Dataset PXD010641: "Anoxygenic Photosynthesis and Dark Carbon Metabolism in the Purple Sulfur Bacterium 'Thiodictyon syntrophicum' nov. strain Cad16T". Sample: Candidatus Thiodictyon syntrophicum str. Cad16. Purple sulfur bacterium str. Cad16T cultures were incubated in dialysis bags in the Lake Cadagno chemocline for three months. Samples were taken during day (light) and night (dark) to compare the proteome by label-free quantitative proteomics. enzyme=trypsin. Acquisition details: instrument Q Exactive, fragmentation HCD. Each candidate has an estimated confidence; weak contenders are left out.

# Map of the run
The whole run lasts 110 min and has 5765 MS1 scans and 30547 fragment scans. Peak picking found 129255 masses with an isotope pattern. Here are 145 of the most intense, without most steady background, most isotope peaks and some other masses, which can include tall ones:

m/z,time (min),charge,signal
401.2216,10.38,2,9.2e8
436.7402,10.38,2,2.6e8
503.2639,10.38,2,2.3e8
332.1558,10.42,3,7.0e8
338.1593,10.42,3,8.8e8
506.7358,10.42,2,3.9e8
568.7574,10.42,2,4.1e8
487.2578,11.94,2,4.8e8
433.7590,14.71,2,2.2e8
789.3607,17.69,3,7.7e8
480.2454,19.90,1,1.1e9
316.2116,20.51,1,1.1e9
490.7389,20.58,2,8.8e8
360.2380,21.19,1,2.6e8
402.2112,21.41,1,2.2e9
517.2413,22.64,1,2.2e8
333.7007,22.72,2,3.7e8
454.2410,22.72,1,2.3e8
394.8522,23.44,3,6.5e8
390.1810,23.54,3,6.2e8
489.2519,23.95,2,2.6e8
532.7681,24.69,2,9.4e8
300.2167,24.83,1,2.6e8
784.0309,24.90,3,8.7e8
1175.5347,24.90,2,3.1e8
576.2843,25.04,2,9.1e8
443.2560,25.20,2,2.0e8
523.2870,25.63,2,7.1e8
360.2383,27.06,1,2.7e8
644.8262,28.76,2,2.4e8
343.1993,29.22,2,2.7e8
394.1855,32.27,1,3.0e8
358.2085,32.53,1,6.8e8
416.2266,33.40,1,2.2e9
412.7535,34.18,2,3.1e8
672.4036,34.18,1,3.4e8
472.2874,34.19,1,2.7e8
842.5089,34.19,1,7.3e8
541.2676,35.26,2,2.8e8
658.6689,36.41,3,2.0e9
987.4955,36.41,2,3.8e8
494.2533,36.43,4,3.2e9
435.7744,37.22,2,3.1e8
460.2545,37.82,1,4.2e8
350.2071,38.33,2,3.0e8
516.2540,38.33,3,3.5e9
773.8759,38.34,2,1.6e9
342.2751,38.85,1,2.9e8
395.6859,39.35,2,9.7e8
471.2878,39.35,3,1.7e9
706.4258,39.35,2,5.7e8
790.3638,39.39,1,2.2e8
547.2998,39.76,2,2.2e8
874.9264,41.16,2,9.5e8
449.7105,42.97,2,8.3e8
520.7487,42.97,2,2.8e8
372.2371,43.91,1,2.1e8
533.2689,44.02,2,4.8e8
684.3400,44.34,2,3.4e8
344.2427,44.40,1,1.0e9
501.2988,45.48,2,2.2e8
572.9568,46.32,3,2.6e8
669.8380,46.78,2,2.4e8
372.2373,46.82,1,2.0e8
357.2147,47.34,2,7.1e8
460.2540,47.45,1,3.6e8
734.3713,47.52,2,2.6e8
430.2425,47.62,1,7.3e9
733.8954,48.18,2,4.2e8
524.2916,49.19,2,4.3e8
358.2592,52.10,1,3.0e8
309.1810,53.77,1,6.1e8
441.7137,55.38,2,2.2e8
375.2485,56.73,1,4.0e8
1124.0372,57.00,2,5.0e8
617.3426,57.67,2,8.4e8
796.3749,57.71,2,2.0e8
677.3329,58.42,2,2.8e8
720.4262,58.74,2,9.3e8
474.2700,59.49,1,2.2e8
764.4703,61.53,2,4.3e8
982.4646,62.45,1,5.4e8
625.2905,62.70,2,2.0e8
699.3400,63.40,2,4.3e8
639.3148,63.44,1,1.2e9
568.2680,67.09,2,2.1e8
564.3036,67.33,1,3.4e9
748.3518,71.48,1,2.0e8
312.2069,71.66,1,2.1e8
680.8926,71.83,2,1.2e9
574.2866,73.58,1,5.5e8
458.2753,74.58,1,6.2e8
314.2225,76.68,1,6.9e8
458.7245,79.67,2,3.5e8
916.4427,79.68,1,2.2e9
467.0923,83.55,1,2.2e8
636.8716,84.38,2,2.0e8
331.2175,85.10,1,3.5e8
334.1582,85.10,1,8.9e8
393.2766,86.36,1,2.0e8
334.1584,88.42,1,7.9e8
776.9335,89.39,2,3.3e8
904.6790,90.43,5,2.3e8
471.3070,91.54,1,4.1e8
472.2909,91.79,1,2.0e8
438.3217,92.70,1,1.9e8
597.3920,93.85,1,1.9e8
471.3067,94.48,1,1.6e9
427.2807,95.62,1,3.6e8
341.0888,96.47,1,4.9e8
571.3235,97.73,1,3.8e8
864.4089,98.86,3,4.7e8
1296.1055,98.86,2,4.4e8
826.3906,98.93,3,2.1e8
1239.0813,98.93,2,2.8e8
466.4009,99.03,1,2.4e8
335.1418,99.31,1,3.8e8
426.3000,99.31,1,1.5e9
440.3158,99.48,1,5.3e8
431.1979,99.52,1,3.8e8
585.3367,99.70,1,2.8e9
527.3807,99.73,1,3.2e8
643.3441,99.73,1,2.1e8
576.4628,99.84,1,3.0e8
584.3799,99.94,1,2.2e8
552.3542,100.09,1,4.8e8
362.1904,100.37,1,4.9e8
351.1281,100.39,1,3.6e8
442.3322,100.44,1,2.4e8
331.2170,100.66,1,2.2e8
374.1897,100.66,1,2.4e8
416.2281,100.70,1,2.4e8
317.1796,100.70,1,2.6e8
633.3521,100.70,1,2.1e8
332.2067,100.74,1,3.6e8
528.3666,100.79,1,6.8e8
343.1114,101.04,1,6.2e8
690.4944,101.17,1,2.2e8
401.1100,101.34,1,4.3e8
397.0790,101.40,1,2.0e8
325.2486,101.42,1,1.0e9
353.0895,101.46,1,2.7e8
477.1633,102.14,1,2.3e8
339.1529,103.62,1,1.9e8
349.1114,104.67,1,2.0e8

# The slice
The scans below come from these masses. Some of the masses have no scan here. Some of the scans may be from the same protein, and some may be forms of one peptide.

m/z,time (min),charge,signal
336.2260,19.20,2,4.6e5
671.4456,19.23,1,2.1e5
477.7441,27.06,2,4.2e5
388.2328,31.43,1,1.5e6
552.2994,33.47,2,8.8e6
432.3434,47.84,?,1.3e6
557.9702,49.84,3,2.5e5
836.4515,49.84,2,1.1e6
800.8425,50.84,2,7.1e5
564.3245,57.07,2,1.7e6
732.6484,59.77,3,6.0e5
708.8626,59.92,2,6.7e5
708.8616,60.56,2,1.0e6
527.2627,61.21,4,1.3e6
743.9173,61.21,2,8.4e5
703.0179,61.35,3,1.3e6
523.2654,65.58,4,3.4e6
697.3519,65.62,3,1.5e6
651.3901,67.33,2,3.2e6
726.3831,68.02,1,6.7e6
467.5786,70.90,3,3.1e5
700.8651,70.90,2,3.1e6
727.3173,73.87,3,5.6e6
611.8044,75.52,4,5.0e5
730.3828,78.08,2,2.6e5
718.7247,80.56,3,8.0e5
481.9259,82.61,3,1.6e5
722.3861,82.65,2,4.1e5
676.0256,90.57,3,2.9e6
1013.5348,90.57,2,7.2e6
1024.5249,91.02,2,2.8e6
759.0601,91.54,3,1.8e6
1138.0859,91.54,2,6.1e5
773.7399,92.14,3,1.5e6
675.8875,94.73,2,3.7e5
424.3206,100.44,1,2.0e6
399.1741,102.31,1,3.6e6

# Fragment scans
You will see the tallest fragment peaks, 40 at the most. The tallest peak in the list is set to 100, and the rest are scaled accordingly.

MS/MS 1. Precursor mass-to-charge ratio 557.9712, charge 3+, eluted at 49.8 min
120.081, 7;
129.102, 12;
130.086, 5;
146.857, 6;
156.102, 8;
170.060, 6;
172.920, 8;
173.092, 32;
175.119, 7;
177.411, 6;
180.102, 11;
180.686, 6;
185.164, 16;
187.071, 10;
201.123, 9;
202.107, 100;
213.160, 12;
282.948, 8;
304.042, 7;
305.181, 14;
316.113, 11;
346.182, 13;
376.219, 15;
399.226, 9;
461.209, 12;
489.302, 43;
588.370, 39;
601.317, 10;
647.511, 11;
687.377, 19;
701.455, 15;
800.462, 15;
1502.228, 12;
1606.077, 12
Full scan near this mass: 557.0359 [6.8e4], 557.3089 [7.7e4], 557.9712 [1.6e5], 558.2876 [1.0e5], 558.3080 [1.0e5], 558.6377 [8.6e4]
Ranked matches: {"IVNGQGADTDIVIASAK": "good"}
From: 2-isopropylmalate synthase (leuA, A0A2K8U4M5, Candidatus Thiodictyon)
Assigned peaks:
129.102 → y1-H2O
130.086 → y1-NH3
180.102 → y4-NH3²⁺
185.164 → a2
201.123 → y2-NH3
213.160 → b2
305.181 → y3
376.219 → y4
489.302 → y5
588.370 → y6
701.455 → y7

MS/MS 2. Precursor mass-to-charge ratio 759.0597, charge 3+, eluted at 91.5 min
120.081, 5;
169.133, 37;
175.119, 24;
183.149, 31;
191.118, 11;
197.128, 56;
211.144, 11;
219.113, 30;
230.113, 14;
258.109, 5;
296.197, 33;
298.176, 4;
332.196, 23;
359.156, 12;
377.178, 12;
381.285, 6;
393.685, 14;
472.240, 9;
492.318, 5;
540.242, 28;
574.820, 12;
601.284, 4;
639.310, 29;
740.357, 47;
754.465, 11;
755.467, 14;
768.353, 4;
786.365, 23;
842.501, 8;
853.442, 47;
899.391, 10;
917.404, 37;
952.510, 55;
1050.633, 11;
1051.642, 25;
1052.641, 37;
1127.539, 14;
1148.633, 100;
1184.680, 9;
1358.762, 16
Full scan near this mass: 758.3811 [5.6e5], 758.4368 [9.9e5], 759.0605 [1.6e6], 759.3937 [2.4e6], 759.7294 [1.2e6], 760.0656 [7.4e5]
Ranked matches: {"TQELEQGMPIPVVITVYSDR": "firm"}
From: Large ribosomal subunit protein uL11 (rplK, A0A2K8U512, Candidatus Thiodictyon)
Assigned peaks:
169.133 → internal-PV-CO
175.119 → y1
183.149 → internal-PI-CO
197.128 → internal-PV
211.144 → internal-PI
230.113 → b2
258.109 → internal-QE
296.197 → internal-PVV
359.156 → b3
377.178 → y3
472.240 → b4
540.242 → y4
574.820 → y10²⁺
601.284 → b5
639.310 → y5
740.357 → y6
768.353 → b7-H2O
786.365 → b7
853.442 → y7
899.391 → b8-H2O
917.404 → b8
952.510 → y8
1127.539 → b10
1148.633 → y10
1358.762 → y12

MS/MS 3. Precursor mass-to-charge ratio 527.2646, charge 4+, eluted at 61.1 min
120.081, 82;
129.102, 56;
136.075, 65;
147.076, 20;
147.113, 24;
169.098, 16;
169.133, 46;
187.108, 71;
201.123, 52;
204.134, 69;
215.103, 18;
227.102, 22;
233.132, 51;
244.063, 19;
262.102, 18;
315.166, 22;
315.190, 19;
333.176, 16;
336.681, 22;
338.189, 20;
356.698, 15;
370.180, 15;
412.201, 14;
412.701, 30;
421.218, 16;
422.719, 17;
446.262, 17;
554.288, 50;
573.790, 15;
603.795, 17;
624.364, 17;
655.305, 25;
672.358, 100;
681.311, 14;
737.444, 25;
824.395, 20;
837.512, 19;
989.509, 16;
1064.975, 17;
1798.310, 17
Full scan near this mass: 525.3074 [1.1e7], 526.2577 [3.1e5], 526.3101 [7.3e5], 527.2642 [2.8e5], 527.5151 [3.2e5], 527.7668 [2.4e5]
Ranked matches: {"M[Oxidation]LGEPHNLLHEFPELEGK": "good"}
From: GTP-binding protein (THSYN_25450, A0A2K8UEL8, Candidatus Thiodictyon)
Assigned peaks:
120.081 → imm. F
129.102 → y1-H2O
147.113 → y1
187.108 → y2-NH3
204.134 → y2
227.102 → internal-EP
233.132 → a2
315.166 → y3-H2O
333.176 → y3
336.681 → y6²⁺
446.262 → y4
672.358 → y6

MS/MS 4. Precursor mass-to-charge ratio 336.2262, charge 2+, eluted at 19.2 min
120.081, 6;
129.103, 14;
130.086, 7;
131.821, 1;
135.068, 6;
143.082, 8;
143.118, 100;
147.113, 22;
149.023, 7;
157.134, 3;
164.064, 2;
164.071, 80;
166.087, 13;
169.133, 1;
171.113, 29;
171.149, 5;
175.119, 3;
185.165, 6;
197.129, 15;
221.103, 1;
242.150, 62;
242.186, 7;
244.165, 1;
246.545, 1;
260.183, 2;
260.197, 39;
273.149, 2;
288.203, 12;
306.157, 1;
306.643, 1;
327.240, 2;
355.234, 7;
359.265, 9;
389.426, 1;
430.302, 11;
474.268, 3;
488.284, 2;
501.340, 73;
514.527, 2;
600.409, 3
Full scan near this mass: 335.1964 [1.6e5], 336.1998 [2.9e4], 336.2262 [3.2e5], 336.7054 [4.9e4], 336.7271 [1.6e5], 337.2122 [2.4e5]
Ranked matches: {"AVAAVIK": "firm"}
From: 2-isopropylmalate synthase (leuA, A0A2K8U4M5, Candidatus Thiodictyon)
Assigned peaks:
129.103 → y1-H2O
130.086 → y1-NH3
143.082 → internal-AA
143.118 → a2
147.113 → y1
171.113 → b2
242.150 → b3
242.186 → y2-H2O
260.197 → y2
355.234 → internal-AAVI
359.265 → y3
430.302 → y4
501.340 → y5
600.409 → y6

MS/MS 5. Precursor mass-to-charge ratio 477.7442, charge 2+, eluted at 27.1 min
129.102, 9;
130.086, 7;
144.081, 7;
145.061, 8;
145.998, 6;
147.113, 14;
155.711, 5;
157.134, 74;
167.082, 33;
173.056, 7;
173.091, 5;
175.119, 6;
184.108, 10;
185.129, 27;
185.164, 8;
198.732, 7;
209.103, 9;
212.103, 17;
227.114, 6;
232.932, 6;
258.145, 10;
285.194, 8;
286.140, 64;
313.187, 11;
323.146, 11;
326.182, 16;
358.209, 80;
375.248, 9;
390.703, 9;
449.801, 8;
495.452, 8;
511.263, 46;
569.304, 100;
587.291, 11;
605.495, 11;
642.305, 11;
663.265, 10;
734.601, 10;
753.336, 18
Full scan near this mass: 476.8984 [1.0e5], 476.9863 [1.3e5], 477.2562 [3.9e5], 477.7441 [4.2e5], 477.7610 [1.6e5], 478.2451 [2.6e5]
Ranked matches: {"AIQMGGAHAV": "fair"}
From: Ion-translocating oxidoreductase complex subunit E (rnfE, A0A2K8UF46, Candidatus Thiodictyon), if the peptide is right
Assigned peaks:
157.134 → a2
185.129 → b2
285.194 → a3
313.187 → b3
323.146 → internal-GGAH
326.182 → y3
511.263 → y6
642.305 → y7
753.336 → y8-NH3

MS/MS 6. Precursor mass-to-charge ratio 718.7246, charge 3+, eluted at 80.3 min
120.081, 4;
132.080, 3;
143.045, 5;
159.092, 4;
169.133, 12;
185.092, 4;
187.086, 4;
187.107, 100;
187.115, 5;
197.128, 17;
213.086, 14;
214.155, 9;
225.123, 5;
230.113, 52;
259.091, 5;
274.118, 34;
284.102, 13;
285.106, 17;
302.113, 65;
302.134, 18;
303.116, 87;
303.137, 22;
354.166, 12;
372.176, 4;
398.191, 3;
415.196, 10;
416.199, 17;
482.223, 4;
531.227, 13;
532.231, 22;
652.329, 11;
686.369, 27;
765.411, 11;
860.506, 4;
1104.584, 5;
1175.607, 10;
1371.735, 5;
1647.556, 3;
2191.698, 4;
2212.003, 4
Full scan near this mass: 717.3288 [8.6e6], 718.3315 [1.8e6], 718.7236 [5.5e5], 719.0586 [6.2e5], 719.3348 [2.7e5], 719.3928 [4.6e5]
Ranked matches: {"QLEELGIPVADETIEELKK": "tentative"}
From: GTP-binding protein (THSYN_25450, A0A2K8UEL8, Candidatus Thiodictyon), if the peptide is right
Assigned peaks:
214.155 → a2
225.123 → b2-NH3
354.166 → b3-NH3
482.223 → b4-H2O
652.329 → b6-H2O
686.369 → y12²⁺
765.411 → b7-H2O
860.506 → y7
1104.584 → y9
1175.607 → y10
1371.735 → y12

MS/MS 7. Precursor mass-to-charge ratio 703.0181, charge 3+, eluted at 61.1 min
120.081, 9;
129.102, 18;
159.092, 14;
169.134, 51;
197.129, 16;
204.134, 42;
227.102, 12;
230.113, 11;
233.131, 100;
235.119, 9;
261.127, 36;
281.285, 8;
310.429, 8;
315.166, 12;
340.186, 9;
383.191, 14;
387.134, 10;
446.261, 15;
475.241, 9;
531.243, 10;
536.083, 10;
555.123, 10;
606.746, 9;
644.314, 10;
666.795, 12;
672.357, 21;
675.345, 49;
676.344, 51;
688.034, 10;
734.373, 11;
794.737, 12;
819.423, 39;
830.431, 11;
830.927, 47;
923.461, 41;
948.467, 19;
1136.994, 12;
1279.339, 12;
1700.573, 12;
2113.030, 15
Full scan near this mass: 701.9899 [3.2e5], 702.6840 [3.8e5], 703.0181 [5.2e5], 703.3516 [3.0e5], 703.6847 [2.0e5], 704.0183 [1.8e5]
Ranked matches: {"M[Oxidation]LGEPHNLLHEFPELEGK selected as M+1": "good"}
From: GTP-binding protein (THSYN_25450, A0A2K8UEL8, Candidatus Thiodictyon)
Assigned peaks:
120.081 → imm. F
129.102 → y1-H2O
197.129 → b2-CH4SO
204.134 → y2
227.102 → internal-EP
233.131 → a2
235.119 → internal-PH
261.127 → b2
315.166 → y3-H2O
340.186 → internal-PEL
383.191 → b4-CH4SO
446.261 → y4
644.314 → b11²⁺
672.357 → y6
819.423 → y7
830.431 → y14²⁺
830.927 → y14²⁺ 13C
923.461 → y16²⁺
948.467 → y8

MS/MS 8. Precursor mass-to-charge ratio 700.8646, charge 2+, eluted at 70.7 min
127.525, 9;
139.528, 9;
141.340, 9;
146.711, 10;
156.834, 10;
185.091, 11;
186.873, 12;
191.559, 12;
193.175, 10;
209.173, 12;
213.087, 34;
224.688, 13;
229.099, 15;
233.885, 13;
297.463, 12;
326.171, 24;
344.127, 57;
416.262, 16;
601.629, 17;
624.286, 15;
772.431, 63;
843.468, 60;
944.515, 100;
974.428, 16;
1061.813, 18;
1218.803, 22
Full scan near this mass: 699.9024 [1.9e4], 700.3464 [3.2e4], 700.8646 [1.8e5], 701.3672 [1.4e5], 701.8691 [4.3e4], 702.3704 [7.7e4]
Ranked matches: {"MPDLTAAGLDAAVR": "good"}
From: Large ribosomal subunit protein uL11 (rplK, A0A2K8U512, Candidatus Thiodictyon)
Assigned peaks:
185.091 → internal-PD-CO
213.087 → internal-PD
229.099 → b2
326.171 → internal-PDL
344.127 → b3
416.262 → y4
772.431 → y8
843.468 → y9
944.515 → y10

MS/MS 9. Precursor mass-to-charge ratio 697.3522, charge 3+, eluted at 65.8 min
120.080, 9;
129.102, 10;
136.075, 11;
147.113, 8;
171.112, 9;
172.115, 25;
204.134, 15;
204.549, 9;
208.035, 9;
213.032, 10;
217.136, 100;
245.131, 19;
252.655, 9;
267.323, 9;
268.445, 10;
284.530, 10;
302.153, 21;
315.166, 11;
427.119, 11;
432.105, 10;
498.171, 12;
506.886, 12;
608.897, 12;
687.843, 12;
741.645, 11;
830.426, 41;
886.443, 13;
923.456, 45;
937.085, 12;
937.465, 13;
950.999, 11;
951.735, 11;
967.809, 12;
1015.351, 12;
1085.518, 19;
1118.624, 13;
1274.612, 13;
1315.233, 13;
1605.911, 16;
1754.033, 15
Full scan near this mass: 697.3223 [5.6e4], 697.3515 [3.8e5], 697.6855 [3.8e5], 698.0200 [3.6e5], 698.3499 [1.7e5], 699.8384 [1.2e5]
Ranked matches: {"MLGEPHNLLHEFPELEGK": "good"}
From: GTP-binding protein (THSYN_25450, A0A2K8UEL8, Candidatus Thiodictyon)
Assigned peaks:
120.080 → imm. F
129.102 → y1-H2O
147.113 → y1
171.112 → internal-LG
204.134 → y2
217.136 → a2
245.131 → b2
302.153 → b3
315.166 → y3-H2O
830.426 → y14²⁺
886.443 → y15-NH3²⁺
923.456 → y16²⁺
1085.518 → y9

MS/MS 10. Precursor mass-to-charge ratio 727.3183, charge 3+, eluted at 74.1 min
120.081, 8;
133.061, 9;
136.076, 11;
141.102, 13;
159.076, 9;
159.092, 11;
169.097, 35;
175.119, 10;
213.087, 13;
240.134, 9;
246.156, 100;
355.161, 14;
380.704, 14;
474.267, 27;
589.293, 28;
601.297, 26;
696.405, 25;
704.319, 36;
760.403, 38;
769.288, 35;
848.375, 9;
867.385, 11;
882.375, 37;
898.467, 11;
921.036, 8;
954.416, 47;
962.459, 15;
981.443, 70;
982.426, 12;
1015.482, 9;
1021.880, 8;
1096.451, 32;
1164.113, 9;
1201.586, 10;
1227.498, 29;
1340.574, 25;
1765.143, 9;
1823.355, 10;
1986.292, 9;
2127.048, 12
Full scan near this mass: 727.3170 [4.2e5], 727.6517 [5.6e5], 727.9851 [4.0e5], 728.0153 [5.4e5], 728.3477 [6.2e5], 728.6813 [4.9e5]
Ranked matches: {"ASNPDFAHLMNDYDDLDAR": "firm"}
From: GTP-binding protein (THSYN_25450, A0A2K8UEL8, Candidatus Thiodictyon)
Assigned peaks:
120.081 → imm. F
136.076 → imm. Y
159.076 → b2
175.119 → y1
213.087 → internal-PD
246.156 → y2
474.267 → y4
589.293 → y5
704.319 → y6
848.375 → y14²⁺
867.385 → y7
954.416 → y16²⁺
1096.451 → y9
1227.498 → y10
1340.574 → y11
Another precursor seems to contribute: SDWQHDIVPAADSPLDM[Oxidation]IR/3 at m/z 728.01, with y6 760.403, b6 769.288, b7 882.375, y8 962.459, b8 981.443, y11 1201.586

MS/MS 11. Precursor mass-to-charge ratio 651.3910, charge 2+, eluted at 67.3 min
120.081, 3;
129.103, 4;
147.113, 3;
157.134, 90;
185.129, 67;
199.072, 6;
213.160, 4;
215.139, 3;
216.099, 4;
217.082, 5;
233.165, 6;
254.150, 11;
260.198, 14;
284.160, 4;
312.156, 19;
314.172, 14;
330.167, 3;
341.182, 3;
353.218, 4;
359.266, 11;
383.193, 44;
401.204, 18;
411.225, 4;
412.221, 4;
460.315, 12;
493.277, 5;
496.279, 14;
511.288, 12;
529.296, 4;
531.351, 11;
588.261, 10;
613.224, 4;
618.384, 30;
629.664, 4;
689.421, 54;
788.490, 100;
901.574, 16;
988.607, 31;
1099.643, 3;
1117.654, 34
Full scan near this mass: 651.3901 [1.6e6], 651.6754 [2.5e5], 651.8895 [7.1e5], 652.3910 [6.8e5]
Ranked matches: {"AIESIVASATVLK": "firm"}
From: 2-isopropylmalate synthase (leuA, A0A2K8U4M5, Candidatus Thiodictyon)
Assigned peaks:
129.103 → y1-H2O
147.113 → y1
157.134 → a2
185.129 → b2
199.072 → internal-ES-H2O
213.160 → internal-IV
217.082 → internal-ES
260.198 → y2
312.156 → internal-IES-H2O
314.172 → b3
330.167 → internal-IES
359.266 → y3
383.193 → b4-H2O
401.204 → b4
460.315 → y4
496.279 → b5-H2O
531.351 → y5
618.384 → y6
689.421 → y7
788.490 → y8
901.574 → y9
988.607 → y10
1099.643 → y11-H2O
1117.654 → y11

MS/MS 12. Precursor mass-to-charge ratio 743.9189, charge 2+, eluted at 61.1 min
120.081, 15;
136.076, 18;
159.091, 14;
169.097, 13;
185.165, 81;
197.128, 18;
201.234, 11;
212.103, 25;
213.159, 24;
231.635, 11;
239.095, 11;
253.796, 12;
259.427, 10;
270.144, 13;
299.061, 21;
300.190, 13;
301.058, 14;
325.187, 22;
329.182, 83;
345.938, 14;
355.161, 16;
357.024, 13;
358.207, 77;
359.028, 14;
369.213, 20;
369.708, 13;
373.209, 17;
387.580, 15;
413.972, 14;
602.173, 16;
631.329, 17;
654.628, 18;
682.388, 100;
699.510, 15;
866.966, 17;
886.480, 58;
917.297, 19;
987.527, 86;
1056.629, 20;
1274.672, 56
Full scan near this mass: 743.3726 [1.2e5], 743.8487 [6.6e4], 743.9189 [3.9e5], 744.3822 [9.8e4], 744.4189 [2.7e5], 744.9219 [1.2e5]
Ranked matches: {"LVSSITGFPVQPNK": "good"}
From: 2-isopropylmalate synthase (leuA, A0A2K8U4M5, Candidatus Thiodictyon)
Assigned peaks:
120.081 → imm. F
185.165 → a2
197.128 → internal-PV
212.103 → internal-PN
213.159 → b2
300.190 → b3
325.187 → internal-PVQ
358.207 → y3
369.213 → b4-H2O
682.388 → y6
886.480 → y8
987.527 → y9
1274.672 → y12

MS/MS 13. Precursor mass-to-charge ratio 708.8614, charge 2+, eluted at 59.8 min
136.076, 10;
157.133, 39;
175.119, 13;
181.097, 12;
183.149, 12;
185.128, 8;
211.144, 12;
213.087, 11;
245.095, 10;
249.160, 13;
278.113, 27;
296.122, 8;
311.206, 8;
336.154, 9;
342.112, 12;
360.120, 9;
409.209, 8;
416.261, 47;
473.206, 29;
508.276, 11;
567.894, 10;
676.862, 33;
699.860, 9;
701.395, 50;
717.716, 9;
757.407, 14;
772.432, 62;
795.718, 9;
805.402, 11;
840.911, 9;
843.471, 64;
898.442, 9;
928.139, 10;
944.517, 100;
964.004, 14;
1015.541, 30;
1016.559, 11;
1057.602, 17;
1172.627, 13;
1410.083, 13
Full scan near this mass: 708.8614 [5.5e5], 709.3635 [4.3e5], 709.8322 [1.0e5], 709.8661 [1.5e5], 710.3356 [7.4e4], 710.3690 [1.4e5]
Against scan 8, the neutral mass is about 15.99 Da heavier. Shared peaks include that scan's y4, y8, y9 and y10. Shifted by that mass: that scan's b2 to 245.095, b3 to 360.120.
Ranked matches: {"M[Oxidation]PDLTAAGLDAAVR": "firm"}
From: Large ribosomal subunit protein uL11 (rplK, A0A2K8U512, Candidatus Thiodictyon)
Assigned peaks:
175.119 → y1
181.097 → b2-CH4SO
213.087 → internal-PD
245.095 → b2
342.112 → b3-H2O
360.120 → b3
409.209 → b4-CH4SO
416.261 → y4
473.206 → b4
676.862 → parent-CH4SO²⁺
699.860 → parent-H2O²⁺
701.395 → y7
772.432 → y8
843.471 → y9
944.517 → y10
1057.602 → y11
1172.627 → y12

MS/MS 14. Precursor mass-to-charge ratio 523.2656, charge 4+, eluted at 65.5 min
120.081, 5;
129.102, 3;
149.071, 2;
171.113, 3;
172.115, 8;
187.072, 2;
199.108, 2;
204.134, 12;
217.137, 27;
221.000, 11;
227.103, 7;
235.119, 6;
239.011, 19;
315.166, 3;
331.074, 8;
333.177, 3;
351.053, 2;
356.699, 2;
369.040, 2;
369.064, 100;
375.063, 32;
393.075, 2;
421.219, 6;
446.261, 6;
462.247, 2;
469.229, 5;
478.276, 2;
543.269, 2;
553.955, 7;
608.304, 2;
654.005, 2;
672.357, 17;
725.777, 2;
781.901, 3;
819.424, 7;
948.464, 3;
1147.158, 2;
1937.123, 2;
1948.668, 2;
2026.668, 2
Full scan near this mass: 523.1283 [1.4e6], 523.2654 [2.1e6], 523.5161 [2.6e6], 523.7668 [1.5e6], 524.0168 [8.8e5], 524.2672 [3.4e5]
Relative to scan 3, this peptide measures about 16.00 Da lighter. Recurring here: that scan's y2, y3, y4 and y6.
Ranked matches: {"MLGEPHNLLHEFPELEGK": "firm"}
From: GTP-binding protein (THSYN_25450, A0A2K8UEL8, Candidatus Thiodictyon)
Assigned peaks:
120.081 → imm. F
129.102 → y1-H2O
204.134 → y2
217.137 → a2
315.166 → y3-H2O
333.177 → y3
446.261 → y4
462.247 → internal-PHNL
469.229 → internal-PELE
478.276 → internal-HNLL
543.269 → y9²⁺
553.955 → y14³⁺
672.357 → y6
781.901 → y13²⁺
819.424 → y7
948.464 → y8

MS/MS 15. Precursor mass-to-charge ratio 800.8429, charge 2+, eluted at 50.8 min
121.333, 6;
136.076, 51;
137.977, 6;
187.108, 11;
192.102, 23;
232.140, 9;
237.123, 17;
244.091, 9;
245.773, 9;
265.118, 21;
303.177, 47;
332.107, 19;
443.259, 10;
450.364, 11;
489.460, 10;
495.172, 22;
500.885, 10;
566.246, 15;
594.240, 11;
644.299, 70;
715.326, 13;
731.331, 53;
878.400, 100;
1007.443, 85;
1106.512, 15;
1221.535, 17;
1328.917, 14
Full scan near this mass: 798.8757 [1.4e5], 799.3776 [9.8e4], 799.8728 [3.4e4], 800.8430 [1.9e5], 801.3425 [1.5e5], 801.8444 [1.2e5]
Ranked matches: {"YTDDVEFSPEDAGR": "firm"}
From: 2-isopropylmalate synthase (leuA, A0A2K8U4M5, Candidatus Thiodictyon)
Assigned peaks:
136.076 → imm. Y
232.140 → y2
237.123 → a2
244.091 → internal-DAG
265.118 → b2
303.177 → y3
332.107 → internal-TDD
495.172 → b4
566.246 → a5
594.240 → b5
644.299 → y6
731.331 → y7
878.400 → y8
1007.443 → y9
1106.512 → y10
1221.535 → y11

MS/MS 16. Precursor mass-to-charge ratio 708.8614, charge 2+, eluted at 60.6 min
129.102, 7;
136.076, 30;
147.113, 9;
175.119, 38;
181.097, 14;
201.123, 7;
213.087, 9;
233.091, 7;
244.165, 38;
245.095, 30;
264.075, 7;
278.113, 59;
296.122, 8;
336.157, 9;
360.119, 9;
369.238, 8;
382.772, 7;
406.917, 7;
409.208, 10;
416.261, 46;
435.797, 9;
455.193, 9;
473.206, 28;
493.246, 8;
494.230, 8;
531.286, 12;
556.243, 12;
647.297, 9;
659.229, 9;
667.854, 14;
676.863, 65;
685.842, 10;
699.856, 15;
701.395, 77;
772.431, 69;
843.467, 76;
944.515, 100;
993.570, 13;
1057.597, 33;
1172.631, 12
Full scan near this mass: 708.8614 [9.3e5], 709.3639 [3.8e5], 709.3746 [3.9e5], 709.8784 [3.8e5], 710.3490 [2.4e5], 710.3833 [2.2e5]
Same precursor as scan 13. Shared peaks include that scan's y1, y4, y7, y8, y9, y10, y11 and y12.
Ranked matches: {"M[Oxidation]PDLTAAGLDAAVR": "firm"}
From: Large ribosomal subunit protein uL11 (rplK, A0A2K8U512, Candidatus Thiodictyon)
Assigned peaks:
175.119 → y1
181.097 → b2-CH4SO
213.087 → internal-PD
245.095 → b2
296.122 → b3-CH4SO
360.119 → b3
409.208 → b4-CH4SO
416.261 → y4
455.193 → b4-H2O
473.206 → b4
531.286 → y5
556.243 → b5-H2O
676.863 → parent-CH4SO²⁺
699.856 → parent-H2O²⁺
701.395 → y7
772.431 → y8
843.467 → y9
944.515 → y10
1057.597 → y11
1172.631 → y12

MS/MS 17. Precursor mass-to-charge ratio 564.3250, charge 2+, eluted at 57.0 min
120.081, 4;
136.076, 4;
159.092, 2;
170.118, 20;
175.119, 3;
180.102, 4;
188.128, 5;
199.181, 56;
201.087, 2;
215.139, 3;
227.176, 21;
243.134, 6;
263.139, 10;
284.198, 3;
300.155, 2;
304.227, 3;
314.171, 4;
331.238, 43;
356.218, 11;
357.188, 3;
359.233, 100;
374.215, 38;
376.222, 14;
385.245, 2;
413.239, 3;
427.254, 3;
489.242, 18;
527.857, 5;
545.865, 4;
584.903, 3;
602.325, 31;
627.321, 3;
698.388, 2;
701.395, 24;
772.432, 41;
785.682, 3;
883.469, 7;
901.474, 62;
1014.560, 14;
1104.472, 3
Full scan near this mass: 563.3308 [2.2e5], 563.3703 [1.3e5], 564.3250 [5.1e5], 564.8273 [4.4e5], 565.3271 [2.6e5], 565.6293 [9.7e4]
Ranked matches: {"ILEAVIDAGAR": "firm"}
From: 2-isopropylmalate synthase (leuA, A0A2K8U4M5, Candidatus Thiodictyon)
Assigned peaks:
175.119 → y1
199.181 → a2
201.087 → internal-EA
215.139 → internal-LE-CO
227.176 → b2
243.134 → internal-LE
284.198 → internal-AVI
300.155 → internal-EAV
314.171 → internal-LEA
356.218 → b3
357.188 → y4-NH3
374.215 → y4
413.239 → internal-LEAV
427.254 → b4
489.242 → y5
602.325 → y6
701.395 → y7
772.432 → y8
883.469 → y9-H2O
901.474 → y9
1014.560 → y10

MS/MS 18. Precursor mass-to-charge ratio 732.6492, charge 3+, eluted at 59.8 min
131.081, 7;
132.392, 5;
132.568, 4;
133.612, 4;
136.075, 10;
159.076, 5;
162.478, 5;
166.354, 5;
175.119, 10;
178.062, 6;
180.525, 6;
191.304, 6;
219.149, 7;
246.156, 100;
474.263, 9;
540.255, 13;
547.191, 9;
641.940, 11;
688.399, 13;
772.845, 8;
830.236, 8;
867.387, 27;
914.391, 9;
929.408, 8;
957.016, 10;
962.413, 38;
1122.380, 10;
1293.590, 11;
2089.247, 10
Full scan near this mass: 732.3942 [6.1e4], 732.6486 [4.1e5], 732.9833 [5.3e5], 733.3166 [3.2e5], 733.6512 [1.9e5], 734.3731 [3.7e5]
Compared with scan 10, this peptide measures about 15.99 Da heavier. Shared peaks include scan 10's b2, y1, y2, y4 and y7. Shifted by that mass, divided by the ion's charge: that scan's y16²⁺ to 962.413.
Ranked matches: {"ASNPDFAHLM[Oxidation]NDYDDLDAR": "good"}
From: GTP-binding protein (THSYN_25450, A0A2K8UEL8, Candidatus Thiodictyon)
Assigned peaks:
131.081 → a2
136.075 → imm. Y
159.076 → b2
175.119 → y1
246.156 → y2
474.263 → y4
641.940 → y16³⁺
867.387 → y7
962.413 → y16²⁺

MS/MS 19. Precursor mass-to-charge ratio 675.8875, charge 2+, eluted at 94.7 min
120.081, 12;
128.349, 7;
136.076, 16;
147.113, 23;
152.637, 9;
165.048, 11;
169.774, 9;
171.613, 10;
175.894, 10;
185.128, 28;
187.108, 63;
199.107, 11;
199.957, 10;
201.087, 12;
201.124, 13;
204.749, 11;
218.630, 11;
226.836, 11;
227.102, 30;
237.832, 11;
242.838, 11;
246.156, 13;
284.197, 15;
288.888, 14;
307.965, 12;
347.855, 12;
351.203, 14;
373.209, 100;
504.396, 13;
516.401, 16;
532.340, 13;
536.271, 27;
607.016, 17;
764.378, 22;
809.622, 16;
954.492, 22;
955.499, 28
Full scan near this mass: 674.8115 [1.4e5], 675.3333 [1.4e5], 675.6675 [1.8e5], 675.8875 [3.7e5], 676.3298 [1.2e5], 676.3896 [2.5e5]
Ranked matches: {"LAVIFLDLDGFK": "fair"}
From: Diguanylate cyclase (THSYN_18490, A0A2K8UAW9, Candidatus Thiodictyon), if the peptide is right
Assigned peaks:
120.081 → imm. F
147.113 → y1
185.128 → b2
284.197 → b3
351.203 → y3
954.492 → y8

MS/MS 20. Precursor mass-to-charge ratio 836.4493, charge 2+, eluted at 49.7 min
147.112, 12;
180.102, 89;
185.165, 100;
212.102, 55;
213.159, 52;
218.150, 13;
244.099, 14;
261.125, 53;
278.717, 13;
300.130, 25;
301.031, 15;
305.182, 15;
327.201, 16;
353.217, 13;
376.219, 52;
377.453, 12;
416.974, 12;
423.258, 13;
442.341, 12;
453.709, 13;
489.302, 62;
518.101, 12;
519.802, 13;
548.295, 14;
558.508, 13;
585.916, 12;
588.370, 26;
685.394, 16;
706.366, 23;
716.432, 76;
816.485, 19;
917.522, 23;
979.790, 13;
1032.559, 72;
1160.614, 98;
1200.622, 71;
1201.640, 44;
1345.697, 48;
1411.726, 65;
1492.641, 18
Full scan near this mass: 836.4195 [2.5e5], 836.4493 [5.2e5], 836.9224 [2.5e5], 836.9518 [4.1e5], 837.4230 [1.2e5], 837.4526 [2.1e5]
The same neutral mass as scan 1, at another charge and at about the same time. Recurring here: scan 1's b2, y3, y4, y5 and y6.
Ranked matches: {"IVNGQGADTDIVIASAK": "firm"}
From: 2-isopropylmalate synthase (leuA, A0A2K8U4M5, Candidatus Thiodictyon)
Assigned peaks:
147.112 → y1
185.165 → a2
213.159 → b2
218.150 → y2
300.130 → internal-NGQ
305.182 → y3
327.201 → b3
376.219 → y4
489.302 → y5
588.370 → y6
816.485 → y8
917.522 → y9
1032.559 → y10
1160.614 → y12
1345.697 → y14
Another precursor seems to contribute: LM[Oxidation]PNPSEGNPPVYLK/2 at m/z 836.42, with b2 261.125, y3 423.258, y6 716.432, y11 1200.622, y13 1411.726

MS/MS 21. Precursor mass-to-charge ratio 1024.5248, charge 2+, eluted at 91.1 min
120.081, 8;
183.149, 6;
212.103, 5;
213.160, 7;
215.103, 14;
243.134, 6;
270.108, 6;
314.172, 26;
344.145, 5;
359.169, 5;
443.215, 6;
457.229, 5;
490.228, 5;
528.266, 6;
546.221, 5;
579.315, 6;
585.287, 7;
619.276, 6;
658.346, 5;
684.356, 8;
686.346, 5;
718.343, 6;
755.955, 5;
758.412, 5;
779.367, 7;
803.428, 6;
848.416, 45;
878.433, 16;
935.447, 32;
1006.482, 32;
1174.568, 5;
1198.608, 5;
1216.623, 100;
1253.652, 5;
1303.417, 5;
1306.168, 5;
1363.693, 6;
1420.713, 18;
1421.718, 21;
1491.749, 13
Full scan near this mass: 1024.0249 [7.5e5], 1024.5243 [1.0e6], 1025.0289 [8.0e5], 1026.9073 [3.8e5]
Ranked matches: {"VDVIEAGFPIASPGDFEGVK selected as M+1": "firm"}
From: 2-isopropylmalate synthase (leuA, A0A2K8U4M5, Candidatus Thiodictyon)
Assigned peaks:
120.081 → imm. F
213.160 → internal-VI
215.103 → b2
243.134 → internal-IE
270.108 → internal-PGD
314.172 → b3
457.229 → internal-DVIE
546.221 → internal-PGDFE
579.315 → y5
684.356 → b7
848.416 → y8
935.447 → y9
1006.482 → y10
1198.608 → y12-H2O
1216.623 → y12
1363.693 → y13
1420.713 → y14
1421.718 → y14 13C
1491.749 → y15

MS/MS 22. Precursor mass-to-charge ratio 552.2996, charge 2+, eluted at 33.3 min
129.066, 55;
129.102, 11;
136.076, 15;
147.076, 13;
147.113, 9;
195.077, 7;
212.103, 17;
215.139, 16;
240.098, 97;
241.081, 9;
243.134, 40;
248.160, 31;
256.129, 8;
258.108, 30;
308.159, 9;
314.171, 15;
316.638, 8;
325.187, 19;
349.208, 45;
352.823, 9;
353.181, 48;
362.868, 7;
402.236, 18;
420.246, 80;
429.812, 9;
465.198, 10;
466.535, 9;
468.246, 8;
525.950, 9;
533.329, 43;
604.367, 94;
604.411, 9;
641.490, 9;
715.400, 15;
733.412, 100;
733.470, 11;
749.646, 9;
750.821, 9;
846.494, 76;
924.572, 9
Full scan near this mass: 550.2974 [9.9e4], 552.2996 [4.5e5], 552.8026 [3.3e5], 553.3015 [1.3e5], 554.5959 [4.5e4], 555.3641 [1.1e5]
Ranked matches: {"EQLEAIATTK": "firm"}
From: Large ribosomal subunit protein uL11 (rplK, A0A2K8U512, Candidatus Thiodictyon)
Assigned peaks:
129.102 → y1-H2O
147.113 → y1
215.139 → internal-LE-CO
240.098 → b2-H2O
241.081 → b2-NH3
243.134 → internal-LE
248.160 → y2
258.108 → b2
314.171 → internal-LEA
349.208 → y3
353.181 → b3-H2O
402.236 → y4-H2O
420.246 → y4
533.329 → y5
604.367 → y6
715.400 → y7-H2O
733.412 → y7
846.494 → y8

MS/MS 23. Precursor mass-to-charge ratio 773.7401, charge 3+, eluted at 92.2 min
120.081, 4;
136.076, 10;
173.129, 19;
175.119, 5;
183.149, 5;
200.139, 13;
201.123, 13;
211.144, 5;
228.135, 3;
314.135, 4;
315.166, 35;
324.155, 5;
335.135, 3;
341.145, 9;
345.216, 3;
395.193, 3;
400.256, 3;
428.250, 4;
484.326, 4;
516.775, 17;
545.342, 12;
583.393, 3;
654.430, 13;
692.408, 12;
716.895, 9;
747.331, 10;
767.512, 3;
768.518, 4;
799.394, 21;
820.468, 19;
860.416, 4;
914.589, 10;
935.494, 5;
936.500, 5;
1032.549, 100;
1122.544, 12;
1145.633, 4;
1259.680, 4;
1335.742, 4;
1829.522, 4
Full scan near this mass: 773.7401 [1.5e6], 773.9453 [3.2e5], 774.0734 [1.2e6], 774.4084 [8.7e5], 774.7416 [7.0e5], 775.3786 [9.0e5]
Ranked matches: {"TVNIPDTVGYNIPDQFGSLIR": "firm"}
From: 2-isopropylmalate synthase (leuA, A0A2K8U4M5, Candidatus Thiodictyon)
Assigned peaks:
120.081 → imm. F
136.076 → imm. Y
173.129 → a2
175.119 → y1
183.149 → internal-IP-CO
200.139 → internal-NI-CO
201.123 → b2
211.144 → internal-IP
228.135 → internal-NI
314.135 → internal-PDT
315.166 → b3
335.135 → internal-GYN
341.145 → internal-PDQ
400.256 → a4
428.250 → b4
516.775 → y9²⁺
545.342 → y5
692.408 → y6
820.468 → y7
935.494 → y8
936.500 → y8 13C
1032.549 → y9
1145.633 → y10
1259.680 → y11

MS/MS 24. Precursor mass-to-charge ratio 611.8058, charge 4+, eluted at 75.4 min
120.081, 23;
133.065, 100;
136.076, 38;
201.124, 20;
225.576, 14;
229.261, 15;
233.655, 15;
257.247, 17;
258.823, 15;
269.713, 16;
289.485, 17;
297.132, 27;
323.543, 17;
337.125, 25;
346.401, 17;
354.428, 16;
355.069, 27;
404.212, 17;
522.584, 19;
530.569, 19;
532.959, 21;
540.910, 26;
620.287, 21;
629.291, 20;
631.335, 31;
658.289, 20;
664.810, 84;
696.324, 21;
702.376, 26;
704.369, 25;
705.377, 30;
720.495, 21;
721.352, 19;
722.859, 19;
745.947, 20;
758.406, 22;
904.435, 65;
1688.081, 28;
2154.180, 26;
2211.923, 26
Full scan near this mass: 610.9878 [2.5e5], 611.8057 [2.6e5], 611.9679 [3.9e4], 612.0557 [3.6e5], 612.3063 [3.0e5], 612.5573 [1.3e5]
Ranked matches: {"KHDIYDEDLQALVSDANLDAAK": "good"}
From: 2-isopropylmalate synthase (leuA, A0A2K8U4M5, Candidatus Thiodictyon)
Assigned peaks:
136.076 → imm. Y
201.124 → y2-NH3
404.212 → y4
620.287 → b10-H2O²⁺
629.291 → b10²⁺
631.335 → y6
664.810 → b11²⁺
702.376 → y7
721.352 → b12²⁺
904.435 → y9

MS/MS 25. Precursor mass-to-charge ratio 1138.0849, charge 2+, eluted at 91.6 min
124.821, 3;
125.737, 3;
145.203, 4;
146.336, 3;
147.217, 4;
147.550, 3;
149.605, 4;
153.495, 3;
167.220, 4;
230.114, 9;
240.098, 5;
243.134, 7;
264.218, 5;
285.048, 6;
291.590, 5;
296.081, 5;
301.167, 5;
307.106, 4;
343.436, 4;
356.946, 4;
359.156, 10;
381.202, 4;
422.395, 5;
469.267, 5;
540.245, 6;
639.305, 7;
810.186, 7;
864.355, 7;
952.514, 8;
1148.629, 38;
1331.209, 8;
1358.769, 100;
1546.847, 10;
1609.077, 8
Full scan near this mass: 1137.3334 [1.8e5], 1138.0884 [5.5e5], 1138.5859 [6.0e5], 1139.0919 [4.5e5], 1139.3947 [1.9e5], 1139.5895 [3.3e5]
The same neutral mass as scan 2, in a different charge state and at about the same time. The peaks in common include scan 2's b2, b3, y4, y5, y8, y10 and y12.
Ranked matches: {"TQELEQGMPIPVVITVYSDR": "good"}
From: Large ribosomal subunit protein uL11 (rplK, A0A2K8U512, Candidatus Thiodictyon)
Assigned peaks:
230.114 → b2
243.134 → internal-EL
359.156 → b3
540.245 → y4
639.305 → y5
952.514 → y8
1148.629 → y10
1358.769 → y12
1546.847 → y14

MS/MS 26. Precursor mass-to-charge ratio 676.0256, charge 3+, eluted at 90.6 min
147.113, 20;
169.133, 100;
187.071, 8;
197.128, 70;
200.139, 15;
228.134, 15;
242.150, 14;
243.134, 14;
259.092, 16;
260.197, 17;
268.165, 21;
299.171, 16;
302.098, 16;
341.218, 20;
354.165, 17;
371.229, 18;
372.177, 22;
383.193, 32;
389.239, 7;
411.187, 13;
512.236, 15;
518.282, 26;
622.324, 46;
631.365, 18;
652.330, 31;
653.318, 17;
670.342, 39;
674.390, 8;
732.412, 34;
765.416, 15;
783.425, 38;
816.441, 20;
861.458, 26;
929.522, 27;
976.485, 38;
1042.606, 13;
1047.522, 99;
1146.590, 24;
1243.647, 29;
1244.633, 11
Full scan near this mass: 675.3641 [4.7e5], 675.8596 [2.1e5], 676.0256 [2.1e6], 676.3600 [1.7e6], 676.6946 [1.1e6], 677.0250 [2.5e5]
Ranked matches: {"QLEELGIPVADETIEELK": "firm"}
From: GTP-binding protein (THSYN_25450, A0A2K8UEL8, Candidatus Thiodictyon)
Assigned peaks:
147.113 → y1
169.133 → internal-PV-CO
187.071 → internal-AD
197.128 → internal-PV
242.150 → b2
243.134 → internal-LE
259.092 → internal-EE
260.197 → y2
268.165 → internal-GIP
354.165 → b3-NH3
371.229 → y3-H2O
372.177 → internal-LEE
383.193 → internal-PVAD
389.239 → y3
512.236 → internal-PVADE
518.282 → y4
622.324 → y11²⁺
631.365 → y5
652.330 → b6-H2O
653.318 → b6-NH3
670.342 → b6
732.412 → y6
765.416 → b7-H2O
783.425 → b7
861.458 → y7
976.485 → y8
1047.522 → y9
1146.590 → y10
1243.647 → y11

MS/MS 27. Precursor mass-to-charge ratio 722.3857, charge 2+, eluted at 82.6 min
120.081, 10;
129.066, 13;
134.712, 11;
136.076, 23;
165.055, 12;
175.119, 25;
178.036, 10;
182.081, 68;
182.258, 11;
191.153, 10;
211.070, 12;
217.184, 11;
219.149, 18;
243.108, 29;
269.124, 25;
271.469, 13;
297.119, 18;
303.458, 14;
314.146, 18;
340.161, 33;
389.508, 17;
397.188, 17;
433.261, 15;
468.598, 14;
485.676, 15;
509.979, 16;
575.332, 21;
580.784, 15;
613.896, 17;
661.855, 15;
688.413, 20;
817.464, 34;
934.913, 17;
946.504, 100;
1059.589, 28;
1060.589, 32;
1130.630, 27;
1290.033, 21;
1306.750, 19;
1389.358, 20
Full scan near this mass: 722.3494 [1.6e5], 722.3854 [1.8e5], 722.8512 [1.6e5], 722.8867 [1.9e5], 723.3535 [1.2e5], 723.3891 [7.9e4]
Ranked matches: {"AGNAALEEIVMAVR": "firm"}
From: 2-isopropylmalate synthase (leuA, A0A2K8U4M5, Candidatus Thiodictyon)
Assigned peaks:
129.066 → b2
175.119 → y1
243.108 → b3
297.119 → b4-NH3
314.146 → b4
575.332 → y5
688.413 → y6
817.464 → y7
946.504 → y8
1059.589 → y9
1060.589 → y9 13C
1130.630 → y10

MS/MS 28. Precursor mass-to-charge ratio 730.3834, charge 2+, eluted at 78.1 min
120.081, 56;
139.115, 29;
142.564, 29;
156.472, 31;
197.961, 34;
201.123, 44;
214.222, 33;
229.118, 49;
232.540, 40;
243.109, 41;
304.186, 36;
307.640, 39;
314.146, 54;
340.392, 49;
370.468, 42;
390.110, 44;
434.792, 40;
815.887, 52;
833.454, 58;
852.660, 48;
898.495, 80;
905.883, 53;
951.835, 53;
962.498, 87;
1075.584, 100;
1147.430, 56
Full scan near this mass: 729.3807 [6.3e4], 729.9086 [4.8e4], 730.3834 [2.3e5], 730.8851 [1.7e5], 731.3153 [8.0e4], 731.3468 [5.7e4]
Relative to scan 27, the neutral mass is about 16.00 Da heavier. Shared peaks include that scan's b3 and b4. Moved by the same mass: scan 27's y7 to 833.454, y8 to 962.498, y9 to 1075.584.
Ranked matches: {"AGNAALEEIVM[Oxidation]AVR": "good"}
From: 2-isopropylmalate synthase (leuA, A0A2K8U4M5, Candidatus Thiodictyon)
Assigned peaks:
243.109 → b3
314.146 → b4
833.454 → y7
898.495 → y8-CH4SO
962.498 → y8
1075.584 → y9

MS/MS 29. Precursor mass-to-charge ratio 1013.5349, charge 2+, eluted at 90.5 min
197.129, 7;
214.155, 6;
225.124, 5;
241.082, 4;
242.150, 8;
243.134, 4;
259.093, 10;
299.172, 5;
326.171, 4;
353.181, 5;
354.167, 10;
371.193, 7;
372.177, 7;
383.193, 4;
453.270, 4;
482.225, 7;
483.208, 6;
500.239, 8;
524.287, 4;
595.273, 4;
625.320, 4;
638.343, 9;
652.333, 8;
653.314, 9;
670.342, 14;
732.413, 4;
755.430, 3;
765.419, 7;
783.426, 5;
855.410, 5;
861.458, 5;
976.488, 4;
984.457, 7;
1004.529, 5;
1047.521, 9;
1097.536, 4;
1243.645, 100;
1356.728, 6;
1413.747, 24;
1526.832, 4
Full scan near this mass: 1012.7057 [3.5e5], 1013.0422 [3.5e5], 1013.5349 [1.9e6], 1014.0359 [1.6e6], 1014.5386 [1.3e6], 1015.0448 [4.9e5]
The same neutral mass as scan 26, at another charge and at about the same time. The peaks in common include that scan's b2, b6, b7, y6, y7, y8, y9 and y11.
Ranked matches: {"QLEELGIPVADETIEELK": "firm"}
From: GTP-binding protein (THSYN_25450, A0A2K8UEL8, Candidatus Thiodictyon)
Assigned peaks:
197.129 → internal-PV
214.155 → a2
225.124 → b2-NH3
241.082 → internal-EE-H2O
242.150 → b2
243.134 → internal-LE
259.093 → internal-EE
353.181 → b3-H2O
354.167 → b3-NH3
371.193 → b3
372.177 → internal-LEE
383.193 → internal-PVAD
482.225 → b4-H2O
483.208 → b4-NH3
500.239 → b4
652.333 → b6-H2O
653.314 → b6-NH3
670.342 → b6
732.413 → y6
755.430 → a7
765.419 → b7-H2O
783.426 → b7
861.458 → y7
976.488 → y8
1004.529 → parent-H2O²⁺
1047.521 → y9
1243.645 → y11
1356.728 → y12
1413.747 → y13
1526.832 → y14

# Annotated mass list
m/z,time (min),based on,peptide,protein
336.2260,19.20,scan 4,AVAAVIK,leuA
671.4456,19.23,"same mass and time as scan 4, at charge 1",AVAAVIK,leuA
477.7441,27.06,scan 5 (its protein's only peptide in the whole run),AIQMGGAHAV (uncertain),"rnfE, if the peptide is right (rests on one peptide)"
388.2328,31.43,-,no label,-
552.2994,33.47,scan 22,EQLEAIATTK,rplK
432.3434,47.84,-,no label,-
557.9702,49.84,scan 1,IVNGQGADTDIVIASAK,leuA
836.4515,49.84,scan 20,IVNGQGADTDIVIASAK,leuA
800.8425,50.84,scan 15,YTDDVEFSPEDAGR,leuA
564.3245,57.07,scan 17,ILEAVIDAGAR,leuA
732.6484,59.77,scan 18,ASNPDFAHLM[Oxidation]NDYDDLDAR,GTP-binding protein (A0A2K8UEL8)
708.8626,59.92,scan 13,M[Oxidation]PDLTAAGLDAAVR,rplK
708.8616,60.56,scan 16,M[Oxidation]PDLTAAGLDAAVR,rplK
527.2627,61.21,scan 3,M[Oxidation]LGEPHNLLHEFPELEGK,GTP-binding protein (A0A2K8UEL8)
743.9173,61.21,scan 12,LVSSITGFPVQPNK,leuA
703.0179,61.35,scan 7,M[Oxidation]LGEPHNLLHEFPELEGK selected as M+1,GTP-binding protein (A0A2K8UEL8)
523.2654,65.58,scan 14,MLGEPHNLLHEFPELEGK,GTP-binding protein (A0A2K8UEL8)
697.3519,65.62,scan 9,MLGEPHNLLHEFPELEGK,GTP-binding protein (A0A2K8UEL8)
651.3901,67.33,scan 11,AIESIVASATVLK,leuA
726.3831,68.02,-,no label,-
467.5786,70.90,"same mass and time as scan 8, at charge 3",MPDLTAAGLDAAVR,rplK
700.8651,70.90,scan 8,MPDLTAAGLDAAVR,rplK
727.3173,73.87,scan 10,ASNPDFAHLMNDYDDLDAR,GTP-binding protein (A0A2K8UEL8)
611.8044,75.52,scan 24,KHDIYDEDLQALVSDANLDAAK,leuA
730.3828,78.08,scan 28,AGNAALEEIVM[Oxidation]AVR,leuA
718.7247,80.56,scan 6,QLEELGIPVADETIEELKK (uncertain),"GTP-binding protein (A0A2K8UEL8), if the peptide is right"
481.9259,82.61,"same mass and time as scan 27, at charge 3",AGNAALEEIVMAVR,leuA
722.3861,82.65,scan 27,AGNAALEEIVMAVR,leuA
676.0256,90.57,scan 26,QLEELGIPVADETIEELK,GTP-binding protein (A0A2K8UEL8)
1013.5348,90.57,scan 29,QLEELGIPVADETIEELK,GTP-binding protein (A0A2K8UEL8)
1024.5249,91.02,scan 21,VDVIEAGFPIASPGDFEGVK selected as M+1,leuA
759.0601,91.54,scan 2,TQELEQGMPIPVVITVYSDR,rplK
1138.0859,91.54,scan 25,TQELEQGMPIPVVITVYSDR,rplK
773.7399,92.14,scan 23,TVNIPDTVGYNIPDQFGSLIR,leuA
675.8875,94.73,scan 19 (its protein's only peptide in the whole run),LAVIFLDLDGFK (uncertain),"Diguanylate cyclase (A0A2K8UAW9), if the peptide is right (rests on one peptide)"
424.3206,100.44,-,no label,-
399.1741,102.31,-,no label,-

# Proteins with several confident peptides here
- Scans 1, 4, 11, 12, 15, 17, 20, 21, 23, 24, 27 and 28: 10 peptides of 2-isopropylmalate synthase (leuA, A0A2K8U4M5, Candidatus Thiodictyon). These scans cover residues 42-68, 134-147, 156-187, 238-251, 274-287, 370-391, 438-450 and 477-493 of its 516 residues.
- Scans 2, 8, 13, 16, 22 and 25: 3 peptides of Large ribosomal subunit protein uL11 (rplK, A0A2K8U512, Candidatus Thiodictyon). These scans cover residues 46-65 and 104-127 of its 144 residues.
- Scans 3, 7, 9, 10, 14, 18, 26 and 29: 3 peptides of GTP-binding protein (THSYN_25450, A0A2K8UEL8, Candidatus Thiodictyon). These scans cover residues 1-18, 24-42 and 45-62 of its 78 residues. Scan 6 may belong here too.